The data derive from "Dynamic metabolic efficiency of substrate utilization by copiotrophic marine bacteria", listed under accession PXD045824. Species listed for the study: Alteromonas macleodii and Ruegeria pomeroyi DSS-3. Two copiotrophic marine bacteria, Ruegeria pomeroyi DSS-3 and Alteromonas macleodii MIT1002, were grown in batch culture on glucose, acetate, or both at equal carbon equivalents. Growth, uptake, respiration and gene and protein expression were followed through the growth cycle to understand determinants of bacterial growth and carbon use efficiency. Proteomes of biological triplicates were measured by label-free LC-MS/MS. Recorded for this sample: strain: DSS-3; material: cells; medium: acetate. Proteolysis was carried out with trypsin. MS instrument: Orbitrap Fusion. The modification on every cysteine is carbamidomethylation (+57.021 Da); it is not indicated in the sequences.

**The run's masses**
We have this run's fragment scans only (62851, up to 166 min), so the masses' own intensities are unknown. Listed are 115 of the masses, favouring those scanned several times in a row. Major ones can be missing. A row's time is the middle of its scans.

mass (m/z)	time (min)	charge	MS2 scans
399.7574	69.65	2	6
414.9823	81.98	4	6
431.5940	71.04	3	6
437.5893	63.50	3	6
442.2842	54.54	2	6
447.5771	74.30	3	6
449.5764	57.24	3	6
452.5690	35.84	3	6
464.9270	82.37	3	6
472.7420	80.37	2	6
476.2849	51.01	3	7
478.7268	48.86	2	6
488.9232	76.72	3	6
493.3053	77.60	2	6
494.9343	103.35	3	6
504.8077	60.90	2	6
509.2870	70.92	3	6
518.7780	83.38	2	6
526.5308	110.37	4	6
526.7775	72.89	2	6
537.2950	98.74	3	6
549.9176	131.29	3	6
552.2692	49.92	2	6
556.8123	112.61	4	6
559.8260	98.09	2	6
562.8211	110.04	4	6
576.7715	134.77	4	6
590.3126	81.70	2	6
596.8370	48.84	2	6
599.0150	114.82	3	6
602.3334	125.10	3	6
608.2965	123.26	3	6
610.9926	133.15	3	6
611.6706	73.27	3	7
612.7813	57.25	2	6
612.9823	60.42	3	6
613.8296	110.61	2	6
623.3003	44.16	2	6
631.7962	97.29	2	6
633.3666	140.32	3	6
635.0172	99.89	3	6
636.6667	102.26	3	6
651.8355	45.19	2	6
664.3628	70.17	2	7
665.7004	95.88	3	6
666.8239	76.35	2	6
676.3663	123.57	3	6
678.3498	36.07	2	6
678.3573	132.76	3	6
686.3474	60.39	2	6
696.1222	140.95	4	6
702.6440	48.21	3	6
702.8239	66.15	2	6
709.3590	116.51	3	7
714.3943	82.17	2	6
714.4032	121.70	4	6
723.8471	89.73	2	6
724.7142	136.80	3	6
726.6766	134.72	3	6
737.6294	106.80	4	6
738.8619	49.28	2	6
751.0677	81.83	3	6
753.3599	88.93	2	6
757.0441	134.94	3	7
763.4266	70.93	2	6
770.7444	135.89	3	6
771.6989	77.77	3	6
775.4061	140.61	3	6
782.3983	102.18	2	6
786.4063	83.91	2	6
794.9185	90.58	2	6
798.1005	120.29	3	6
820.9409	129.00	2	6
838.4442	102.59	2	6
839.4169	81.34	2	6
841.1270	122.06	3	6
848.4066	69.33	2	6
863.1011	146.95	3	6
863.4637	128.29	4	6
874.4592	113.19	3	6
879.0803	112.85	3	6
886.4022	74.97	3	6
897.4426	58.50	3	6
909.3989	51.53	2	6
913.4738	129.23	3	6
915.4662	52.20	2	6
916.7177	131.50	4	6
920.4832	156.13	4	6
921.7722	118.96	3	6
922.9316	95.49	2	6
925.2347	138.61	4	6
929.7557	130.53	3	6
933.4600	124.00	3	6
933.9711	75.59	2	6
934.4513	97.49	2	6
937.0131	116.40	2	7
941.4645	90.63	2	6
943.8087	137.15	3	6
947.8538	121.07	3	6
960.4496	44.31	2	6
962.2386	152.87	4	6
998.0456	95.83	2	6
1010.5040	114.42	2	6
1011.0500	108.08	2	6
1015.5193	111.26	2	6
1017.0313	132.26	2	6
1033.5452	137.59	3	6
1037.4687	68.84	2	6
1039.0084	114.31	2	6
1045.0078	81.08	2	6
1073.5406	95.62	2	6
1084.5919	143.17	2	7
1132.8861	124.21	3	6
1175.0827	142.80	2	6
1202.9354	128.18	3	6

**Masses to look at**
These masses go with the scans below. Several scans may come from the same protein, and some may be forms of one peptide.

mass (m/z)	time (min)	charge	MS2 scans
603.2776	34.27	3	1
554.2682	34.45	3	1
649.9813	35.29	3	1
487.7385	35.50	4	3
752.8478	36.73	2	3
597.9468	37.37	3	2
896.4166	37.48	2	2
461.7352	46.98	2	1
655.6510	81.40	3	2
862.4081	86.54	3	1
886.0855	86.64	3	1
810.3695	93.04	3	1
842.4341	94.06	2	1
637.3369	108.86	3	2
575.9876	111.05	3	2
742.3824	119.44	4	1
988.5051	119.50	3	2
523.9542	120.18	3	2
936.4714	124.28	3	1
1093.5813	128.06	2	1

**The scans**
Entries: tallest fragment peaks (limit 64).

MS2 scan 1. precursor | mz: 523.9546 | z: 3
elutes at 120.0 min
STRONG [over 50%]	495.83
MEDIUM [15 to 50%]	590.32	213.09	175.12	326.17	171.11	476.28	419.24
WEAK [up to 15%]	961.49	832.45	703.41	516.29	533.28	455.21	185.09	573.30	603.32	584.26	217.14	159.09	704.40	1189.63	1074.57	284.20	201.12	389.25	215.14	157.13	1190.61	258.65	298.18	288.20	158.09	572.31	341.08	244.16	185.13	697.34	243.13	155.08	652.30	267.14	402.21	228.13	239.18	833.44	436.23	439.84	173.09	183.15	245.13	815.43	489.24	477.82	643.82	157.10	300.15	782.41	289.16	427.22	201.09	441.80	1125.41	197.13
Candidates, best first: {"GLLPDIEEINSTLR": "99%"}
Source protein: MJ0042 family finger-like domain protein (SPO0336, Q5LXB6)
Ions assigned:
175.12	y1+ +R
288.20	y2+ +L
389.25	y3+ +T
476.28	y4+ +S
590.32	y5+ +N
703.41	y6+ +I
832.45	y7+ +E
961.49	y8+ +E
1074.57	y9+ +I
643.82	y11++ +PD
171.11	b2+ +GL
284.20	b3+ +L
158.09	y1-NH3+
572.31	y5-H2O+
573.30	y5-NH3+
815.43	y7-NH3+
326.17	internal LPD
455.21	internal PDIE
584.26	internal PDIEE
697.34	internal PDIEEI

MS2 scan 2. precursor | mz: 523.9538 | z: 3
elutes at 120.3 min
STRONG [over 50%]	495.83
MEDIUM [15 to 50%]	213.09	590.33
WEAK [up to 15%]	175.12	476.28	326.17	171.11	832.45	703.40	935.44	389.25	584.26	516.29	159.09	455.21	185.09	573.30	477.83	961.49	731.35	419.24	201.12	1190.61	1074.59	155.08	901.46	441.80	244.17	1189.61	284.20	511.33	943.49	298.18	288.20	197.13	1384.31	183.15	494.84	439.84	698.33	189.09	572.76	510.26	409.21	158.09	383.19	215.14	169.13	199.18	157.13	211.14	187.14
The same precursor as scan 1 and at about the same time. The peaks in common include scan 1's y2+, y3+, y4+, y5+, y6+, y7+, y8+ and y9+.
Candidates, best first: {"GLLPDIEEINSTLR": "99%"}
Source protein: MJ0042 family finger-like domain protein (SPO0336, Q5LXB6)
Ions assigned:
175.12	y1+ +R
288.20	y2+ +L
389.25	y3+ +T
476.28	y4+ +S
590.33	y5+ +N
703.40	y6+ +I
832.45	y7+ +E
961.49	y8+ +E
1074.59	y9+ +I
1189.61	y10+ +D
171.11	b2+ +GL
284.20	b3+ +L
158.09	y1-NH3+
573.30	y5-NH3+
943.49	y8-H2O+
326.17	internal LPD
455.21	internal PDIE
584.26	internal PDIEE
1190.61	y10+ M+1

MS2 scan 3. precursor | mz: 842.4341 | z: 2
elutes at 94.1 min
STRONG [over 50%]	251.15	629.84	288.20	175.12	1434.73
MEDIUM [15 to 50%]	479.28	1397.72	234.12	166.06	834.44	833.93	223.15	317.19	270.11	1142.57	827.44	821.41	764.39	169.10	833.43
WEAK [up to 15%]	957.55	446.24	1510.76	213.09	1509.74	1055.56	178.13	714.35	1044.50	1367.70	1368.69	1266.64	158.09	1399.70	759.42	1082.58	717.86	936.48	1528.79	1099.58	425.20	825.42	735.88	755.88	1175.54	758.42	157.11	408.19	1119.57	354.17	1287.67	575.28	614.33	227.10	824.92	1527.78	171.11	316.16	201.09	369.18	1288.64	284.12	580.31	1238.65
Candidates, best first: {"GVGPDVSDILREEAAR": "99%"}
Source protein: MJ0042 family finger-like domain protein (SPO0336, Q5LXB6)
Ions assigned:
175.12	y1+ +R
317.19	y3+ +AA
446.24	y4+ +E
575.28	y5+ +E
957.55	y8+ +ILR
479.28	y8++
580.31	y10++ +SD
629.84	y11++ +V
735.88	y13++ +PD
1527.78	y14+ +G
764.39	y14++
1238.65	b12+
1509.74	b15+ +EAA
157.11	y1-H2O+
158.09	y1-NH3+
714.35	y6-NH3+
827.44	y7-NH3+
1055.56	y9-NH3+
1142.57	y10-NH3+
1510.76	y14-NH3+
755.88	y14-NH3++
408.19	b5-H2O+
833.43	parent-H2O++
833.93	parent-NH3++
270.11	internal GPD
369.18	internal VGPD
834.44	parent-NH3++ M+1
1528.79	y14+ M+1
Apparently also in the isolation window: LHPAFANLTEAEMIK, charge 2, m/z 842.94; its peaks: b2+ 251.15, y7+ 821.41, y10+ 1119.57, y11+ 1266.64, y13+ 1434.73

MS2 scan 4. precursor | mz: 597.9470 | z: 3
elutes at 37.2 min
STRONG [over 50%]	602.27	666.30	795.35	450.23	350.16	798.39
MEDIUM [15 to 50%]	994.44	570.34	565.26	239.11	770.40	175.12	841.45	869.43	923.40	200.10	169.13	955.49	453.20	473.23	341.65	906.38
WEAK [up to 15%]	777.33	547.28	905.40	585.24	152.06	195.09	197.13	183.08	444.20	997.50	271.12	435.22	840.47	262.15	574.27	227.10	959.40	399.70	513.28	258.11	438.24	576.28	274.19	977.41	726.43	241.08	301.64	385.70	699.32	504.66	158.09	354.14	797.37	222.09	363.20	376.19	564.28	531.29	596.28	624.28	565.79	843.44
Candidates, best first: {"MRGQEPVAQETDSTSR": "99%"}
Source protein: MJ0042 family finger-like domain protein (SPO0336, Q5LXB6)
Ions assigned:
175.12	y1+ +R
262.15	y2+ +S
363.20	y3+ +T
450.23	y4+ +S
565.26	y5+ +D
666.30	y6+ +T
795.35	y7+ +E
923.40	y8+ +Q
994.44	y9+ +A
473.23	b4+
602.27	b5+ +E
301.64	b5++
699.32	b6+ +P
350.16	b6++
798.39	b7+ +V
399.70	b7++
869.43	b8+ +A
435.22	b8++
997.50	b9+ +Q
158.09	y1-NH3+
777.33	y7-H2O+
905.40	y8-H2O+
906.38	y8-NH3+
453.20	y8-H2O++
977.41	y9-NH3+
271.12	b2-NH3+
585.24	b5-NH3+
341.65	b6-NH3++
574.27	a5+
770.40	a7+
169.13	internal PV-CO
197.13	internal PV
200.10	internal AQ
227.10	internal EP
258.11	internal QE
Apparently also in the isolation window: THDNGVPIANR, charge 2, m/z 597.30; its peaks: b2+ 239.11, b3+ 354.14, y5+ 570.34, y7+ 726.43, y9+ 955.49

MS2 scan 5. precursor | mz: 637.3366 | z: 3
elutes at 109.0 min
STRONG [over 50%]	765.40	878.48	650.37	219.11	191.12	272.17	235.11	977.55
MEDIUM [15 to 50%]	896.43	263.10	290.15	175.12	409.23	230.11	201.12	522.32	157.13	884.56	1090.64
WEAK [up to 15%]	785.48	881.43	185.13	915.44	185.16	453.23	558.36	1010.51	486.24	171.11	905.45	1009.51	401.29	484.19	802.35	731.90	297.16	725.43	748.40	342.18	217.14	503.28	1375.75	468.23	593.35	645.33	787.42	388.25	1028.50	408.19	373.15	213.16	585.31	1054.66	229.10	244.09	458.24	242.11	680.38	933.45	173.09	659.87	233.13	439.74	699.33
Candidates, best first: {"FATQSGPMLVIDGALHPR": "99%"}
Source protein: Phosphodiester glycosidase domain-containing protein (SPO3836, Q5LLT5)
Ions assigned:
175.12	y1+ +R
272.17	y2+ +P
409.23	y3+ +H
522.32	y4+ +L
593.35	y5+ +A
650.37	y6+ +G
765.40	y7+ +D
878.48	y8+ +I
439.74	y8++
977.55	y9+ +V
1090.64	y10+ +L
659.87	y12++ +PM
1375.75	y13+ +G
731.90	y14++ +S
219.11	b2+ +FA
933.45	b9+
787.42	y15-NH3++
802.35	b8-H2O+
915.44	b9-H2O+
191.12	a2+
157.13	internal AL-CO
173.09	internal AT
185.13	internal AL
185.16	internal LV-CO
213.16	internal LV
229.10	internal PM
230.11	internal TQ
242.11	internal SGP
244.09	internal DGA
342.18	internal PML
373.15	internal SGPM

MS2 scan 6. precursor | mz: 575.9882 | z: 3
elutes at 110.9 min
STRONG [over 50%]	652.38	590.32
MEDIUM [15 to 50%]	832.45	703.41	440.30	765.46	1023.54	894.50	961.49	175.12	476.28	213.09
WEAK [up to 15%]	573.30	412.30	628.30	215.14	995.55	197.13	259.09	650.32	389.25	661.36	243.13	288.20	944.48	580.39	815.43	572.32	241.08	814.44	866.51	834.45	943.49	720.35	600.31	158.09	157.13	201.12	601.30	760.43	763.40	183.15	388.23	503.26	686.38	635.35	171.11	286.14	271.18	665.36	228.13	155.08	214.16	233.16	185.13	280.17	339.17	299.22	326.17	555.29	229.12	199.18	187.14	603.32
Relative to scan 1, the neutral mass is about 156.10 Da heavier. Shared peaks include scan 1's y1+, y2+, y3+, y4+, y5+, y6+, y7+ and y8+. Moved by the same mass: that scan's b3+ to 440.30 (b4+ here).
Candidates, best first: {"RGLLPDIEEINSTLR": "99%"}
Source protein: MJ0042 family finger-like domain protein (SPO0336, Q5LXB6)
Ions assigned:
175.12	y1+ +R
288.20	y2+ +L
389.25	y3+ +T
476.28	y4+ +S
590.32	y5+ +N
703.41	y6+ +I
832.45	y7+ +E
961.49	y8+ +E
440.30	b4+
652.38	b6+ +PD
765.46	b7+ +I
894.50	b8+ +E
1023.54	b9+ +E
158.09	y1-NH3+
271.18	y2-NH3+
573.30	y5-NH3+
686.38	y6-NH3+
814.44	y7-H2O+
815.43	y7-NH3+
943.49	y8-H2O+
635.35	b6-NH3+
299.22	a3+
412.30	a4+
995.55	a9+
171.11	internal GL
187.14	internal TL-CO
197.13	internal TL-H2O
201.12	internal DI-CO
213.09	internal PD
215.14	internal TL
228.13	internal IN
229.12	internal DI
241.08	internal EE-H2O
243.13	internal IE
259.09	internal EE
326.17	internal LPD

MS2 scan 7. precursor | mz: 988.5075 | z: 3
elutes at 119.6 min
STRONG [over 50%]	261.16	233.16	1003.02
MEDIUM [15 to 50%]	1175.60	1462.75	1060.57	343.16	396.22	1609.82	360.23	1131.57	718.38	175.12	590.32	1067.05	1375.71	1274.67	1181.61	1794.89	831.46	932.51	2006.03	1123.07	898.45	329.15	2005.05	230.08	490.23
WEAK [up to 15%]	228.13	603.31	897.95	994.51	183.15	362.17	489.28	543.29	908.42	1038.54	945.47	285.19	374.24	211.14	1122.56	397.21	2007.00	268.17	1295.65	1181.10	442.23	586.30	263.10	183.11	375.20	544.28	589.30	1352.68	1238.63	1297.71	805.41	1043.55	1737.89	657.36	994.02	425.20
Candidates, best first: {"LFLNDVEGAPLGQFSTVDQTLQTEGKR": "99%"}
Source protein: Phosphodiester glycosidase domain-containing protein (SPO3836, Q5LLT5)
Ions assigned:
175.12	y1+ +R
360.23	y3+ +GK
489.28	y4+ +E
590.32	y5+ +T
718.38	y6+ +Q
831.46	y7+ +L
932.51	y8+ +T
1060.57	y9+ +Q
1175.60	y10+ +D
1274.67	y11+ +V
1375.71	y12+ +T
1462.75	y13+ +S
1609.82	y14+ +F
805.41	y14++
1737.89	y15+ +Q
1794.89	y16+ +G
897.95	y16++
2005.05	y18+ +PL
1003.02	y18++
1038.54	y19++ +A
1067.05	y20++ +G
1131.57	y21++ +E
1181.10	y22++ +V
1238.63	y23++ +D
1295.65	y24++ +N
261.16	b2+ +LF
374.24	b3+ +L
603.31	b5+ +ND
1043.55	y9-NH3+
994.02	y18-H2O++
994.51	y18-NH3++
1122.56	y21-H2O++
1123.07	y21-NH3++
233.16	a2+
183.15	internal PL-CO
211.14	internal PL
228.13	internal LN
230.08	internal ND
268.17	internal PLG
329.15	internal NDV
343.16	internal LND
375.20	internal FLN
396.22	internal PLGQ
442.23	internal LNDV
543.29	internal PLGQF
898.45	y16++ M+1
1181.61	y22++ M+1

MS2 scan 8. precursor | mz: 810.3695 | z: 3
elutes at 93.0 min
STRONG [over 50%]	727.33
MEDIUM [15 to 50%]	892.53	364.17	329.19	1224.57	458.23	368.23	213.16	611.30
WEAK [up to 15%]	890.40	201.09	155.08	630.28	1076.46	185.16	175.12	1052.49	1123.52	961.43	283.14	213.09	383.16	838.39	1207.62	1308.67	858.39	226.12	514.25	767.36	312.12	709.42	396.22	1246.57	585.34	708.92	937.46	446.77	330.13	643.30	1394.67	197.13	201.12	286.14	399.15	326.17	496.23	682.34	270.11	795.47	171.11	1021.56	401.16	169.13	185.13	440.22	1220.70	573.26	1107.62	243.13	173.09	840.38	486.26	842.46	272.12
Candidates, best first: {"EAEALESQPDLGLDAYPGDEPGR": "90%"}
Source protein: MJ0042 family finger-like domain protein (SPO0336, Q5LXB6)
Ions assigned:
175.12	y1+ +R
329.19	y3+ +PG
458.23	y4+ +E
573.26	y5+ +D
630.28	y6+ +G
727.33	y7+ +P
364.17	y7++
890.40	y8+ +Y
961.43	y9+ +A
1076.46	y10+ +D
1246.57	y12+ +GL
767.36	y22+++
201.09	b2+ +EA
330.13	b3+ +E
401.16	b4+ +A
514.25	b5+ +L
643.30	b6+ +E
858.39	b8+ +SQ
440.22	y4-H2O+
312.12	b3-H2O+
383.16	b4-H2O+
840.38	b8-H2O+
173.09	a2+
486.26	a5+
155.08	internal PG
171.11	internal LG
185.13	internal AL
213.09	internal PD
226.12	internal QP
243.13	internal LE
270.11	internal PGD
272.12	internal AEA
286.14	internal DLG
326.17	internal PDL
399.15	internal PGDE

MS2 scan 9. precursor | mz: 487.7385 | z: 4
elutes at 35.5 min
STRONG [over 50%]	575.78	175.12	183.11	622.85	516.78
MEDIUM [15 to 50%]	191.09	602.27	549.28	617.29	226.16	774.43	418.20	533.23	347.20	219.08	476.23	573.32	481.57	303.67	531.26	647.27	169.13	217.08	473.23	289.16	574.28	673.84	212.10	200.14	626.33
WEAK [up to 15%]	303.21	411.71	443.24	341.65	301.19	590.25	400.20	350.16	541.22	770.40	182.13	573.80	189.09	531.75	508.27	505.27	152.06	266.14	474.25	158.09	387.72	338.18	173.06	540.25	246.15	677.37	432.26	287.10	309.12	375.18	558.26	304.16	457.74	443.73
Relative to scan 4, this peptide measures about 156.11 Da heavier. The peaks in common include that scan's b4+, b5+, b6++ and y1+.
Candidates, best first: {"MRGQEPVAQETDSTSRR": "99%"}
Source protein: MJ0042 family finger-like domain protein (SPO0336, Q5LXB6)
Ions assigned:
175.12	y1+ +R
303.67	y5++
411.71	y7++ +TD
476.23	y8++ +E
540.25	y9++ +Q
575.78	y10++ +A
673.84	y12++ +PV
473.23	b4+
602.27	b5+ +E
350.16	b6++ +P
158.09	y1-NH3+
531.75	y9-NH3++
341.65	b6-NH3++
574.28	a5+
Apparently also in the isolation window: NPNLSGGGDGGDENR, charge 3, m/z 486.88; its peaks: b2+ 212.10, y2+ 289.16, y3+ 418.20, y4+ 533.23, y5+ 590.25, y6+ 647.27

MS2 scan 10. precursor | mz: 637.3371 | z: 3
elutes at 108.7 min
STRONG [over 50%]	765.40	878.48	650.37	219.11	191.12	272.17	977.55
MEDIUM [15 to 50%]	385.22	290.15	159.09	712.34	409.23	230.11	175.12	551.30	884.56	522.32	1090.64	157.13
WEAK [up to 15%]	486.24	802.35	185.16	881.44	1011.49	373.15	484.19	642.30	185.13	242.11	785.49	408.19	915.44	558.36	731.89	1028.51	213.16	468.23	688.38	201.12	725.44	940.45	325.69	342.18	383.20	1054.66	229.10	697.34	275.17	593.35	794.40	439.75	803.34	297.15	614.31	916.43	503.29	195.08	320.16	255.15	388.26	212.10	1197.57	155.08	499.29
The same precursor as scan 5 and at about the same time. Shared peaks include scan 5's y5+, y6+, y7+, y8+, y8++, y9+, y10+ and y14++.
Candidates, best first: {"FATQSGPMLVIDGALHPR": "99%"}
Source protein: Phosphodiester glycosidase domain-containing protein (SPO3836, Q5LLT5)
Ions assigned:
175.12	y1+ +R
272.17	y2+ +P
409.23	y3+ +H
522.32	y4+ +L
593.35	y5+ +A
650.37	y6+ +G
325.69	y6++
765.40	y7+ +D
383.20	y7++
878.48	y8+ +I
439.75	y8++
977.55	y9+ +V
1090.64	y10+ +L
688.38	y13++ +GPM
731.89	y14++ +S
219.11	b2+ +FA
320.16	b3+ +T
255.15	y2-NH3+
802.35	b8-H2O+
803.34	b8-NH3+
915.44	b9-H2O+
916.43	b9-NH3+
191.12	a2+
155.08	internal GP
157.13	internal AL-CO
185.13	internal AL
185.16	internal LV-CO
212.10	internal TQ-H2O
213.16	internal LV
229.10	internal PM
230.11	internal TQ
242.11	internal SGP
Apparently also in the isolation window: AFAVVNLGLIQK, charge 2, m/z 636.89; its peaks: y2+ 275.17, b3+ 290.15, y3+ 388.26, y5+ 558.36, y7+ 785.49, y8+ 884.56, y10+ 1054.66

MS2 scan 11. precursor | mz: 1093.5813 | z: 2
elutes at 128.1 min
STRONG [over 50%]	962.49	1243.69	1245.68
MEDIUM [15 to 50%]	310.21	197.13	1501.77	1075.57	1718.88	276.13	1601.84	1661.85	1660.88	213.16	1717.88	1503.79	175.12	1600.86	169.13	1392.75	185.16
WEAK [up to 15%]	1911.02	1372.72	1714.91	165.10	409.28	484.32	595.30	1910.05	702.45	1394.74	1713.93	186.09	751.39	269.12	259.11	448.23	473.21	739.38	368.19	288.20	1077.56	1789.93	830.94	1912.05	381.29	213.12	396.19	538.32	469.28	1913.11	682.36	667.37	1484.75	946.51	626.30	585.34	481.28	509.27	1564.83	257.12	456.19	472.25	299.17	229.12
Candidates, best first: {"VIANAGPGNFGLLPNGVFCLR": "99%"}
Source protein: Phosphodiester glycosidase domain-containing protein (SPO3836, Q5LLT5)
Ions assigned:
175.12	y1+ +R
288.20	y2+ +L
448.23	y3+ +C
595.30	y4+ +F
751.39	y6+ +GV
962.49	y8+ +PN
1075.57	y9+ +L
1245.68	y11+ +GL
1392.75	y12+ +F
1660.88	y15+ +PGN
830.94	y15++
1717.88	y16+ +G
213.16	b2+ +VI
469.28	b5+ +ANA
509.27	b6-NH3+
185.16	a2+
257.12	internal ANA
269.12	internal PGN
299.17	internal IAN
368.19	internal PNGV
473.21	internal PGNFG
1718.88	y16+ M+1
Apparently also in the isolation window: FQPVLVEEPTVEDTISILR, charge 2, m/z 1093.09; its peaks: b2+ 276.13, b4+ 472.25, b5+ 585.34, y6+ 702.45, y8+ 946.51, y11+ 1243.69, y12+ 1372.72, y13+ 1501.77, y15+ 1713.93, y17+ 1910.05

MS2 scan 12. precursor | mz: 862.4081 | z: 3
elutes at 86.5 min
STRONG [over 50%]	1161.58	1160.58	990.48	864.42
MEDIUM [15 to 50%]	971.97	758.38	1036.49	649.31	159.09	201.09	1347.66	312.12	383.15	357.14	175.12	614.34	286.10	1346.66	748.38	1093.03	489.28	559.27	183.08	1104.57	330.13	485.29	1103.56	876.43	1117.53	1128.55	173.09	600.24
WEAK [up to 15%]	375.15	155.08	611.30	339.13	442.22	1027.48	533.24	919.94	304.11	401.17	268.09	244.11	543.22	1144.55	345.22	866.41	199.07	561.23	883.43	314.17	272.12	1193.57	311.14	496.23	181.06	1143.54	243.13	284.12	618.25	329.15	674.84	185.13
Against scan 8, the neutral mass is about 156.12 Da heavier. The peaks in common include that scan's b2+, b3+, b4+ and y1+. Moved by the same mass, divided by the ion's charge: that scan's y4+ to 614.34 (y5+ here), y7+ to 883.43 (y8+ here), y7++ to 442.22 (y8++ here), y9+ to 1117.53 (y10+ here).
Candidates, best first: {"EAEALESQPDLGLDAYPGDEPGRR": "99%"}
Source protein: MJ0042 family finger-like domain protein (SPO0336, Q5LXB6)
Ions assigned:
175.12	y1+ +R
485.29	y4+ +PGR
614.34	y5+ +E
883.43	y8+ +PGD
442.22	y8++
1117.53	y10+ +AY
559.27	y10++
758.38	y14++
864.42	y16++ +PD
971.97	y18++ +SQ
1036.49	y19++ +E
1093.03	y20++ +L
1128.55	y21++ +A
201.09	b2+ +EA
330.13	b3+ +E
401.17	b4+ +A
866.41	y8-NH3+
919.94	y17-NH3++
1027.48	y19-H2O++
183.08	b2-H2O+
312.12	b3-H2O+
383.15	b4-H2O+
173.09	a2+
155.08	internal PG
185.13	internal AL
243.13	internal LE
272.12	internal AEA
284.12	internal EPG
314.17	internal EAL
611.30	internal PDLGLD
Apparently also in the isolation window: ESSAWGINQVCGSGLR, charge 2, m/z 860.91; its peaks: b3+ 304.11, y3+ 345.22, b4+ 375.15, y5+ 489.28, b5+ 561.23, b6+ 618.25, y6+ 649.31, y7+ 748.38, y8+ 876.43, y9+ 990.48, y10+ 1103.56, y11+ 1160.58, y12+ 1346.66

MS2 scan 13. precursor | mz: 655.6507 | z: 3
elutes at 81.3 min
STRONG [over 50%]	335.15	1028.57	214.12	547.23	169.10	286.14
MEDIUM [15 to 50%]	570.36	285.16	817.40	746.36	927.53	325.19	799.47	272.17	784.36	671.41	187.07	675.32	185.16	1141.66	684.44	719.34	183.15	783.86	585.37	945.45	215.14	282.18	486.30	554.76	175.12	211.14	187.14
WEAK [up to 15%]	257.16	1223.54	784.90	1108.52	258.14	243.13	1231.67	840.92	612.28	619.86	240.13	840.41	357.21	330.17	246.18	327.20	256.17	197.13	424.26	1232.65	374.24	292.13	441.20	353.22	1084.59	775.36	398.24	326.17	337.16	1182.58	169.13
Candidates, best first: {"ADVIETLDYQAAKPDCR": "99%"}
Source protein: Phosphodiester glycosidase domain-containing protein (SPO3836, Q5LLT5)
Ions assigned:
175.12	y1+ +R
335.15	y2+ +C
547.23	y4+ +PD
675.32	y5+ +K
746.36	y6+ +A
817.40	y7+ +A
945.45	y8+ +Q
1108.52	y9+ +Y
554.76	y9++
1223.54	y10+ +D
612.28	y10++
719.34	y12++ +TL
783.86	y13++ +E
840.41	y14++ +I
187.07	b2+ +AD
286.14	b3+ +V
258.14	a3+
330.17	internal TLD
Apparently also in the isolation window: APITQDVVTIPR, charge 2, m/z 655.38; its peaks: b2+ 169.10, y2+ 272.17, b3+ 282.18, y4+ 486.30, y5+ 585.37, y6+ 684.44, y7+ 799.47, y8+ 927.53, y9+ 1028.57, y10+ 1141.66

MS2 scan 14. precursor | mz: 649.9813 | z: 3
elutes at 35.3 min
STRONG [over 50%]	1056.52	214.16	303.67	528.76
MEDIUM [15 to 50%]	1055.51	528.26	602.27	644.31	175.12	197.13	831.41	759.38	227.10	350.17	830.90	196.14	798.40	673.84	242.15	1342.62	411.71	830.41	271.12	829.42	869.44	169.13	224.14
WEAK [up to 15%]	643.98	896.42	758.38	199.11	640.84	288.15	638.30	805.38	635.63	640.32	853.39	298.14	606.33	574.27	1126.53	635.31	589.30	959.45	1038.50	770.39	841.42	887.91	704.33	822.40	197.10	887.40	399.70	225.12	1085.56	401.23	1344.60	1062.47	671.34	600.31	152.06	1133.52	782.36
The same neutral mass as scan 9, at another charge and at about the same time. Recurring here: that scan's b5+, b6++, y1+, y5++, y7++ and y12++.
Candidates, best first: {"MRGQEPVAQETDSTSRR": "99%"}
Source protein: MJ0042 family finger-like domain protein (SPO0336, Q5LXB6)
Ions assigned:
175.12	y1+ +R
606.33	y5+
303.67	y5++
822.40	y7+ +TD
411.71	y7++
673.84	y12++
830.90	y15++ +GQE
288.15	b2+ +MR
602.27	b5+ +GQE
350.17	b6++ +P
798.40	b7+ +V
399.70	b7++
869.44	b8+ +A
1126.53	b10+ +QE
1342.62	b12+ +TD
887.40	b16++
401.23	y3-NH3+
589.30	y5-NH3+
704.33	y6-NH3+
805.38	y7-NH3+
1062.47	y9-NH3+
1133.52	y10-NH3+
271.12	b2-NH3+
770.39	a7+
643.98	parent-H2O+++
644.31	parent-NH3+++
831.41	y15++ M+1
887.91	b16++ M+1

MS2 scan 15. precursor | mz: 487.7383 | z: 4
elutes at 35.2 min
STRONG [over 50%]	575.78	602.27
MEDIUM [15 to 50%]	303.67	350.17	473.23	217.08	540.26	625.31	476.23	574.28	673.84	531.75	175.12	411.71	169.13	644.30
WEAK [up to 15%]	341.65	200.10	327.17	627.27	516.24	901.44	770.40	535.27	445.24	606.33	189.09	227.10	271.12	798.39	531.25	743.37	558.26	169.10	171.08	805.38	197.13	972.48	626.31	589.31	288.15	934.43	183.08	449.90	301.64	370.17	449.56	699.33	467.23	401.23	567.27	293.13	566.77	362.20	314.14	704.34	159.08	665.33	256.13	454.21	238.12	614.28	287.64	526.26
The same precursor as scan 9 and at about the same time. Shared peaks include that scan's b6++, y1+, y5++, y7++, y8++, y9++, y10++ and y12++.
Candidates, best first: {"MRGQEPVAQETDSTSRR": "99%"}
Source protein: MJ0042 family finger-like domain protein (SPO0336, Q5LXB6)
Ions assigned:
175.12	y1+ +R
606.33	y5+
303.67	y5++
411.71	y7++ +TD
476.23	y8++ +E
540.26	y9++ +Q
575.78	y10++ +A
625.31	y11++ +V
673.84	y12++ +P
449.56	y12+++
288.15	b2+ +MR
473.23	b4+ +GQ
602.27	b5+ +E
301.64	b5++
699.33	b6+ +P
350.17	b6++
798.39	b7+ +V
401.23	y3-NH3+
589.31	y5-NH3+
704.34	y6-NH3+
805.38	y7-NH3+
934.43	y8-NH3+
467.23	y8-H2O++
531.25	y9-H2O++
531.75	y9-NH3++
566.77	y10-H2O++
567.27	y10-NH3++
665.33	y12-NH3++
271.12	b2-NH3+
293.13	b5-NH3++
341.65	b6-NH3++
445.24	a4+
574.28	a5+
770.40	a7+
169.13	internal PV-CO
171.08	internal ST-H2O
189.09	internal ST
197.13	internal PV
200.10	internal AQ
217.08	internal TD
227.10	internal EP
449.90	y12+++ M+1

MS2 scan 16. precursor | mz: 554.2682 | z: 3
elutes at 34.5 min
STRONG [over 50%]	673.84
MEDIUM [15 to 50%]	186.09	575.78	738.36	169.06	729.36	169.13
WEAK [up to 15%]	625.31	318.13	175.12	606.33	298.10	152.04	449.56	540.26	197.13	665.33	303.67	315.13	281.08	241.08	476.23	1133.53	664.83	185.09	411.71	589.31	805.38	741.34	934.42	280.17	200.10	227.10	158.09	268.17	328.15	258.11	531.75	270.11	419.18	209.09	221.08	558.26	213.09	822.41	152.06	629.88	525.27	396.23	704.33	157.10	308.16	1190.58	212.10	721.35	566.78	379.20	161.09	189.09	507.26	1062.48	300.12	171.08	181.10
Compared with scan 14, this peptide measures about 287.14 Da lighter. Recurring here: scan 14's y1+, y5+, y5++, y7+, y7++ and y12++. Moved by the same mass: scan 14's b5+ to 315.13 (b3+ here).
Candidates, best first: {"GQEPVAQETDSTSRR": "99%"}
Source protein: MJ0042 family finger-like domain protein (SPO0336, Q5LXB6)
Ions assigned:
175.12	y1+ +R
606.33	y5+
303.67	y5++
721.35	y6+ +D
822.41	y7+ +T
411.71	y7++
476.23	y8++ +E
540.26	y9++ +Q
575.78	y10++ +A
625.31	y11++ +V
673.84	y12++ +P
449.56	y12+++
738.36	y13++ +E
186.09	b2+ +GQ
315.13	b3+ +E
589.31	y5-NH3+
704.33	y6-NH3+
805.38	y7-NH3+
934.42	y8-NH3+
1062.48	y9-NH3+
531.75	y9-NH3++
1133.53	y10-NH3+
566.78	y10-H2O++
664.83	y12-H2O++
665.33	y12-NH3++
729.36	y13-H2O++
169.06	b2-NH3+
298.10	b3-NH3+
158.09	a2+
161.09	internal ST-CO
169.13	internal PV-CO
171.08	internal ST-H2O
189.09	internal ST
197.13	internal PV
200.10	internal AQ
209.09	internal EP-H2O
227.10	internal EP
258.11	internal QE
268.17	internal PVA
396.23	internal PVAQ
525.27	internal PVAQE

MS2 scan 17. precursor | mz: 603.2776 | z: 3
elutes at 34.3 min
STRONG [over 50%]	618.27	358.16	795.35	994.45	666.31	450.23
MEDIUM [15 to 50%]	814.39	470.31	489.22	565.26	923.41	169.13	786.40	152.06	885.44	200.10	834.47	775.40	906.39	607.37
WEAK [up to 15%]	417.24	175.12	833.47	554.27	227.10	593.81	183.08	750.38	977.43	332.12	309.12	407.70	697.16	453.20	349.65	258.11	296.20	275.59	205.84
Compared with scan 4, the neutral mass is about 15.99 Da heavier. Shared peaks include scan 4's y1+, y4+, y5+, y6+, y7+, y8+ and y9+. Shifted by that mass, divided by the ion's charge: scan 4's b4+ to 489.22, b5+ to 618.27, b6++ to 358.16, b7+ to 814.39, b7++ to 407.70.
Candidates, best first: {"M[Oxidation]RGQEPVAQETDSTSR": "99%"}
Source protein: MJ0042 family finger-like domain protein (SPO0336, Q5LXB6)
Ions assigned:
175.12	y1+ +R
450.23	y4+ +STS
565.26	y5+ +D
666.31	y6+ +T
795.35	y7+ +E
923.41	y8+ +Q
994.45	y9+ +A
554.27	y15+++
489.22	b4+
618.27	b5+ +E
358.16	b6++ +P
814.39	b7+ +V
407.70	b7++
885.44	b8+ +A
453.20	y8-H2O++
977.43	y9-NH3+
349.65	b6-NH3++
786.40	a7+
200.10	internal AQ
227.10	internal EP
Apparently also in the isolation window: EAGNPEHPVVR, charge 2, m/z 602.81; its peaks: b3+ 258.11, y4+ 470.31, y5+ 607.37, y7+ 833.47

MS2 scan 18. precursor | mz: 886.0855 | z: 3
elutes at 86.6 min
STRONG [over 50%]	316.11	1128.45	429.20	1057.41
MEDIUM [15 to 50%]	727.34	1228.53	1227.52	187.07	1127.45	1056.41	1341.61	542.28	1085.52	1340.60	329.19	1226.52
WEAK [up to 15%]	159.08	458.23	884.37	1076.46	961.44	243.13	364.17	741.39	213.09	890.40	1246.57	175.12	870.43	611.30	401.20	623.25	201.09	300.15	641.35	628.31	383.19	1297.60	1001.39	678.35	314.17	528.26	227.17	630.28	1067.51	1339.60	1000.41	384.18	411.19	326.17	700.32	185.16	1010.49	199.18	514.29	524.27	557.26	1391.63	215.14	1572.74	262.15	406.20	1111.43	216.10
Relative to scan 8, this peptide measures about 227.15 Da heavier. The peaks in common include scan 8's y4+, y6+, y7+, y7++, y8+, y9+, y10+ and y12+. Shifted by that mass: that scan's b4+ to 628.31 (b6+ here), b5+ to 741.39 (b7+ here), b6+ to 870.43 (b8+ here), b8+ to 1085.52 (b10+ here).
Candidates, best first: {"AREAEALESQPDLGLDAYPGDEPGR": "99%"}
Source protein: MJ0042 family finger-like domain protein (SPO0336, Q5LXB6)
Ions assigned:
175.12	y1+ +R
329.19	y3+ +PG
458.23	y4+ +E
630.28	y6+ +GD
727.34	y7+ +P
364.17	y7++
890.40	y8+ +Y
961.44	y9+ +A
1076.46	y10+ +D
1246.57	y12+ +GL
557.26	b5+
628.31	b6+ +A
741.39	b7+ +L
870.43	b8+ +E
1085.52	b10+ +SQ
1297.60	b12+ +PD
1067.51	b10-H2O+
300.15	internal LDA
314.17	internal EAL
326.17	internal PDL
383.19	internal PDLG
401.20	internal ALES
611.30	internal PDLGLD

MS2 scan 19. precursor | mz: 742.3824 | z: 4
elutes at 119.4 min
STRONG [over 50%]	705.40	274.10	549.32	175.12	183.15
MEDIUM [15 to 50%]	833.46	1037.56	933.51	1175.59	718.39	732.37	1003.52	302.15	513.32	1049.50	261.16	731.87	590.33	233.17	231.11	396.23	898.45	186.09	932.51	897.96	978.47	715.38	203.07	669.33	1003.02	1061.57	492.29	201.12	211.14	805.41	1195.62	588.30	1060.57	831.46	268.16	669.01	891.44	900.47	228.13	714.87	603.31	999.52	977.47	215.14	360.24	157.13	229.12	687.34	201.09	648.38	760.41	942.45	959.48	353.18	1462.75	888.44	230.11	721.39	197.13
Candidates, best first: {"LFLNDVEGAPLGQFSTVDQTLQTEGKR via the M+3 peak": "85%", "LFLNDVEGAPLGQ[Deamidated]FSTVDQTLQTEGKR via the M+2 peak": "15%"}
Either deamidation, or the instrument picked a heavier isotope.
Source protein: Phosphodiester glycosidase domain-containing protein (SPO3836, Q5LLT5)
Ions assigned under the best match:
175.12	y1+ +R
360.24	y3+ +GK
590.33	y5+ +TE
718.39	y6+ +Q
831.46	y7+ +L
932.51	y8+ +T
1060.57	y9+ +Q
1175.59	y10+ +D
588.30	y10++
1462.75	y13+ +STV
731.87	y13++
805.41	y14++ +F
897.96	y16++ +GQ
1003.02	y18++ +PL
669.01	y18+++
261.16	b2+ +LF
603.31	b5+ +LND
888.44	b8+ +VEG
959.48	b9+ +A
942.45	b9-NH3+
233.17	a2+
268.16	internal PLG
396.23	internal PLGQ
732.37	y13++ M+1
933.51	y8+ M+1
1003.52	y18++ M+1
1061.57	y9+ M+1

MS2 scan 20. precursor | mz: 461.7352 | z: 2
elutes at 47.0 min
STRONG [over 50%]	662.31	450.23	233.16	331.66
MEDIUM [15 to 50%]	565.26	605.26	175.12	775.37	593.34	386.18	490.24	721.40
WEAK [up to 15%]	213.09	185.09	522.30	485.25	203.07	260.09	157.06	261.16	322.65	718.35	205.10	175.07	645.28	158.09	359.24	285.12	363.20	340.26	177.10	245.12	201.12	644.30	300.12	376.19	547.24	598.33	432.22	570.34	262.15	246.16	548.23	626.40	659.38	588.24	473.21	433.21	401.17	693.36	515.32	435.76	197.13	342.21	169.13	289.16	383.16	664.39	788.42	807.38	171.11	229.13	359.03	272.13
Candidates, best first: {"FLPDSTSR": "99%"}
Source protein: Phosphodiester glycosidase domain-containing protein (SPO3836, Q5LLT5)
Ions assigned:
175.12	y1+ +R
262.15	y2+ +S
363.20	y3+ +T
450.23	y4+ +S
565.26	y5+ +D
662.31	y6+ +P
331.66	y6++
261.16	b2+ +FL
158.09	y1-NH3+
245.12	y2-NH3+
432.22	y4-H2O+
433.21	y4-NH3+
548.23	y5-NH3+
644.30	y6-H2O+
645.28	y6-NH3+
322.65	y6-H2O++
233.16	a2+
175.07	internal DS-CO
185.09	internal PD-CO
203.07	internal DS
213.09	internal PD
300.12	internal PDS
401.17	internal PDST

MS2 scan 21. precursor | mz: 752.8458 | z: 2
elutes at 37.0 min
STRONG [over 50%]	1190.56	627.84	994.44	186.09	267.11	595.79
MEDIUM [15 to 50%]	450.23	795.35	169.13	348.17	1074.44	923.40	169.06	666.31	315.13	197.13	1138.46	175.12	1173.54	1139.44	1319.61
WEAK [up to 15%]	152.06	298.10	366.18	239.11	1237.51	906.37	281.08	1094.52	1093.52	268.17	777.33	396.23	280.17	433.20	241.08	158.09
Against scan 16, this peptide measures about 156.11 Da lighter. Recurring here: scan 16's b2+, b3+ and y1+. Shifted by that mass, divided by the ion's charge: scan 16's y5+ to 450.23 (y4+ here), y7+ to 666.31 (y6+ here), y12++ to 595.79 (y11++ here).
Candidates, best first: {"GQEPVAQETDSTSR": "99%"}
Source protein: MJ0042 family finger-like domain protein (SPO0336, Q5LXB6)
Ions assigned:
175.12	y1+ +R
450.23	y4+ +STS
666.31	y6+ +TD
795.35	y7+ +E
923.40	y8+ +Q
994.44	y9+ +A
1093.52	y10+ +V
1190.56	y11+ +P
595.79	y11++
1319.61	y12+ +E
186.09	b2+ +GQ
315.13	b3+ +E
433.20	y4-NH3+
777.33	y7-H2O+
906.37	y8-NH3+
1173.54	y11-NH3+
169.06	b2-NH3+
298.10	b3-NH3+
158.09	a2+
169.13	internal PV-CO
197.13	internal PV
268.17	internal PVA
396.23	internal PVAQ
1094.52	y10+ M+1

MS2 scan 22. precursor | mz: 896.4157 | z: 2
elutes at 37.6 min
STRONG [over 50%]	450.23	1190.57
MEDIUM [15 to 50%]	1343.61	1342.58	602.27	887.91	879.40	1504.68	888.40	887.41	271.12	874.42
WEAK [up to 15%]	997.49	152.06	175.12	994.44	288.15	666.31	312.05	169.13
The same neutral mass as scan 4, at another charge and at about the same time. Shared peaks include scan 4's b5+, b9+, y1+, y4+, y6+ and y9+.
Candidates, best first: {"MRGQEPVAQETDSTSR": "90%"}
Source protein: MJ0042 family finger-like domain protein (SPO0336, Q5LXB6)
Ions assigned:
175.12	y1+ +R
450.23	y4+ +STS
666.31	y6+ +TD
994.44	y9+ +AQE
1190.57	y11+ +PV
1504.68	y14+ +GQE
288.15	b2+ +MR
602.27	b5+ +GQE
997.49	b9+
271.12	b2-NH3+
887.41	parent-H2O++
887.91	parent-NH3++

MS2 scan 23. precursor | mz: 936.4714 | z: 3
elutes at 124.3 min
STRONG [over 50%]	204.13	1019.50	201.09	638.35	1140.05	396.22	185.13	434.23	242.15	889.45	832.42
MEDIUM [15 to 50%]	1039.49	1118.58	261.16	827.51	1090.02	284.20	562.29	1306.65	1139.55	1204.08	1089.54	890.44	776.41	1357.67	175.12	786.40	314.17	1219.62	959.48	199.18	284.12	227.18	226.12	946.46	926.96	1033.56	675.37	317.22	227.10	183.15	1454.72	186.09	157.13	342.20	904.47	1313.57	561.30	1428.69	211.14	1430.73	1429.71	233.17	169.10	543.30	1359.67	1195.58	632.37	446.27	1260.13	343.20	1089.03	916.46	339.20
Compared with scan 7, the neutral mass is about 156.11 Da lighter. Shared peaks include scan 7's b2+. Shifted by that mass: scan 7's y5+ to 434.23 (y4+ here), y6+ to 562.29 (y5+ here), y7+ to 675.37 (y6+ here), y8+ to 776.41 (y7+ here), y9+ to 904.47 (y8+ here).
Candidates, best first: {"LFLNDVEGAPLGQFSTVDQTLQTEGK": "90%"}
Source protein: Phosphodiester glycosidase domain-containing protein (SPO3836, Q5LLT5)
Ions assigned:
204.13	y2+ +GK
434.23	y4+ +TE
562.29	y5+ +Q
675.37	y6+ +L
776.41	y7+ +T
904.47	y8+ +Q
1019.50	y9+ +D
1118.58	y10+ +V
1219.62	y11+ +T
1306.65	y12+ +S
261.16	b2+ +LF
959.48	b9+
916.46	y17-NH3++
233.17	a2+
226.12	internal GAP
339.20	internal GAPL
343.20	internal QTL
396.22	internal PLGQ

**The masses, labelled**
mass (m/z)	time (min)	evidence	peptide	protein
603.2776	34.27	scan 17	M[Oxidation]RGQEPVAQETDSTSR	MJ0042 family finger-like domain protein (Q5LXB6)
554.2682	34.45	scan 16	GQEPVAQETDSTSRR	MJ0042 family finger-like domain protein (Q5LXB6)
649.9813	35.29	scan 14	MRGQEPVAQETDSTSRR	MJ0042 family finger-like domain protein (Q5LXB6)
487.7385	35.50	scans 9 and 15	MRGQEPVAQETDSTSRR	MJ0042 family finger-like domain protein (Q5LXB6)
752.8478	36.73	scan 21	GQEPVAQETDSTSR	MJ0042 family finger-like domain protein (Q5LXB6)
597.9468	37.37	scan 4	MRGQEPVAQETDSTSR	MJ0042 family finger-like domain protein (Q5LXB6)
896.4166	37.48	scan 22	MRGQEPVAQETDSTSR	MJ0042 family finger-like domain protein (Q5LXB6)
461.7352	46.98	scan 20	FLPDSTSR	Phosphodiester glycosidase domain-containing protein (Q5LLT5)
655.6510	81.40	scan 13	ADVIETLDYQAAKPDCR	Phosphodiester glycosidase domain-containing protein (Q5LLT5)
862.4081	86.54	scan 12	EAEALESQPDLGLDAYPGDEPGRR	MJ0042 family finger-like domain protein (Q5LXB6)
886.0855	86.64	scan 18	AREAEALESQPDLGLDAYPGDEPGR	MJ0042 family finger-like domain protein (Q5LXB6)
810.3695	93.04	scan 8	EAEALESQPDLGLDAYPGDEPGR	MJ0042 family finger-like domain protein (Q5LXB6)
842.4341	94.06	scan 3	GVGPDVSDILREEAAR	MJ0042 family finger-like domain protein (Q5LXB6)
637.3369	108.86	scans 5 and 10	FATQSGPMLVIDGALHPR	Phosphodiester glycosidase domain-containing protein (Q5LLT5)
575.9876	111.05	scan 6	RGLLPDIEEINSTLR	MJ0042 family finger-like domain protein (Q5LXB6)
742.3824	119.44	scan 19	LFLNDVEGAPLGQFSTVDQTLQTEGKR via the M+3 peak	Phosphodiester glycosidase domain-containing protein (Q5LLT5)
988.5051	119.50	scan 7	LFLNDVEGAPLGQFSTVDQTLQTEGKR	Phosphodiester glycosidase domain-containing protein (Q5LLT5)
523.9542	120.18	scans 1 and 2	GLLPDIEEINSTLR	MJ0042 family finger-like domain protein (Q5LXB6)
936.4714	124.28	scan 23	LFLNDVEGAPLGQFSTVDQTLQTEGK	Phosphodiester glycosidase domain-containing protein (Q5LLT5)
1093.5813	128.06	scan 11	VIANAGPGNFGLLPNGVFCLR	Phosphodiester glycosidase domain-containing protein (Q5LLT5)

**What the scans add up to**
- Scans 1, 2, 3, 4, 6, 8, 9, 12, 14, 15, 16, 17, 18, 21 and 22: 10 peptides of MJ0042 family finger-like domain protein (SPO0336, Q5LXB6). These scans cover residues 109-124, 130-155 and 166-196 of its 279 residues.
- Scans 5, 7, 10, 11, 13, 19, 20 and 23: 6 peptides of Phosphodiester glycosidase domain-containing protein (SPO3836, Q5LLT5). These scans cover residues 46-72, 102-122 and 126-168 of its 245 residues.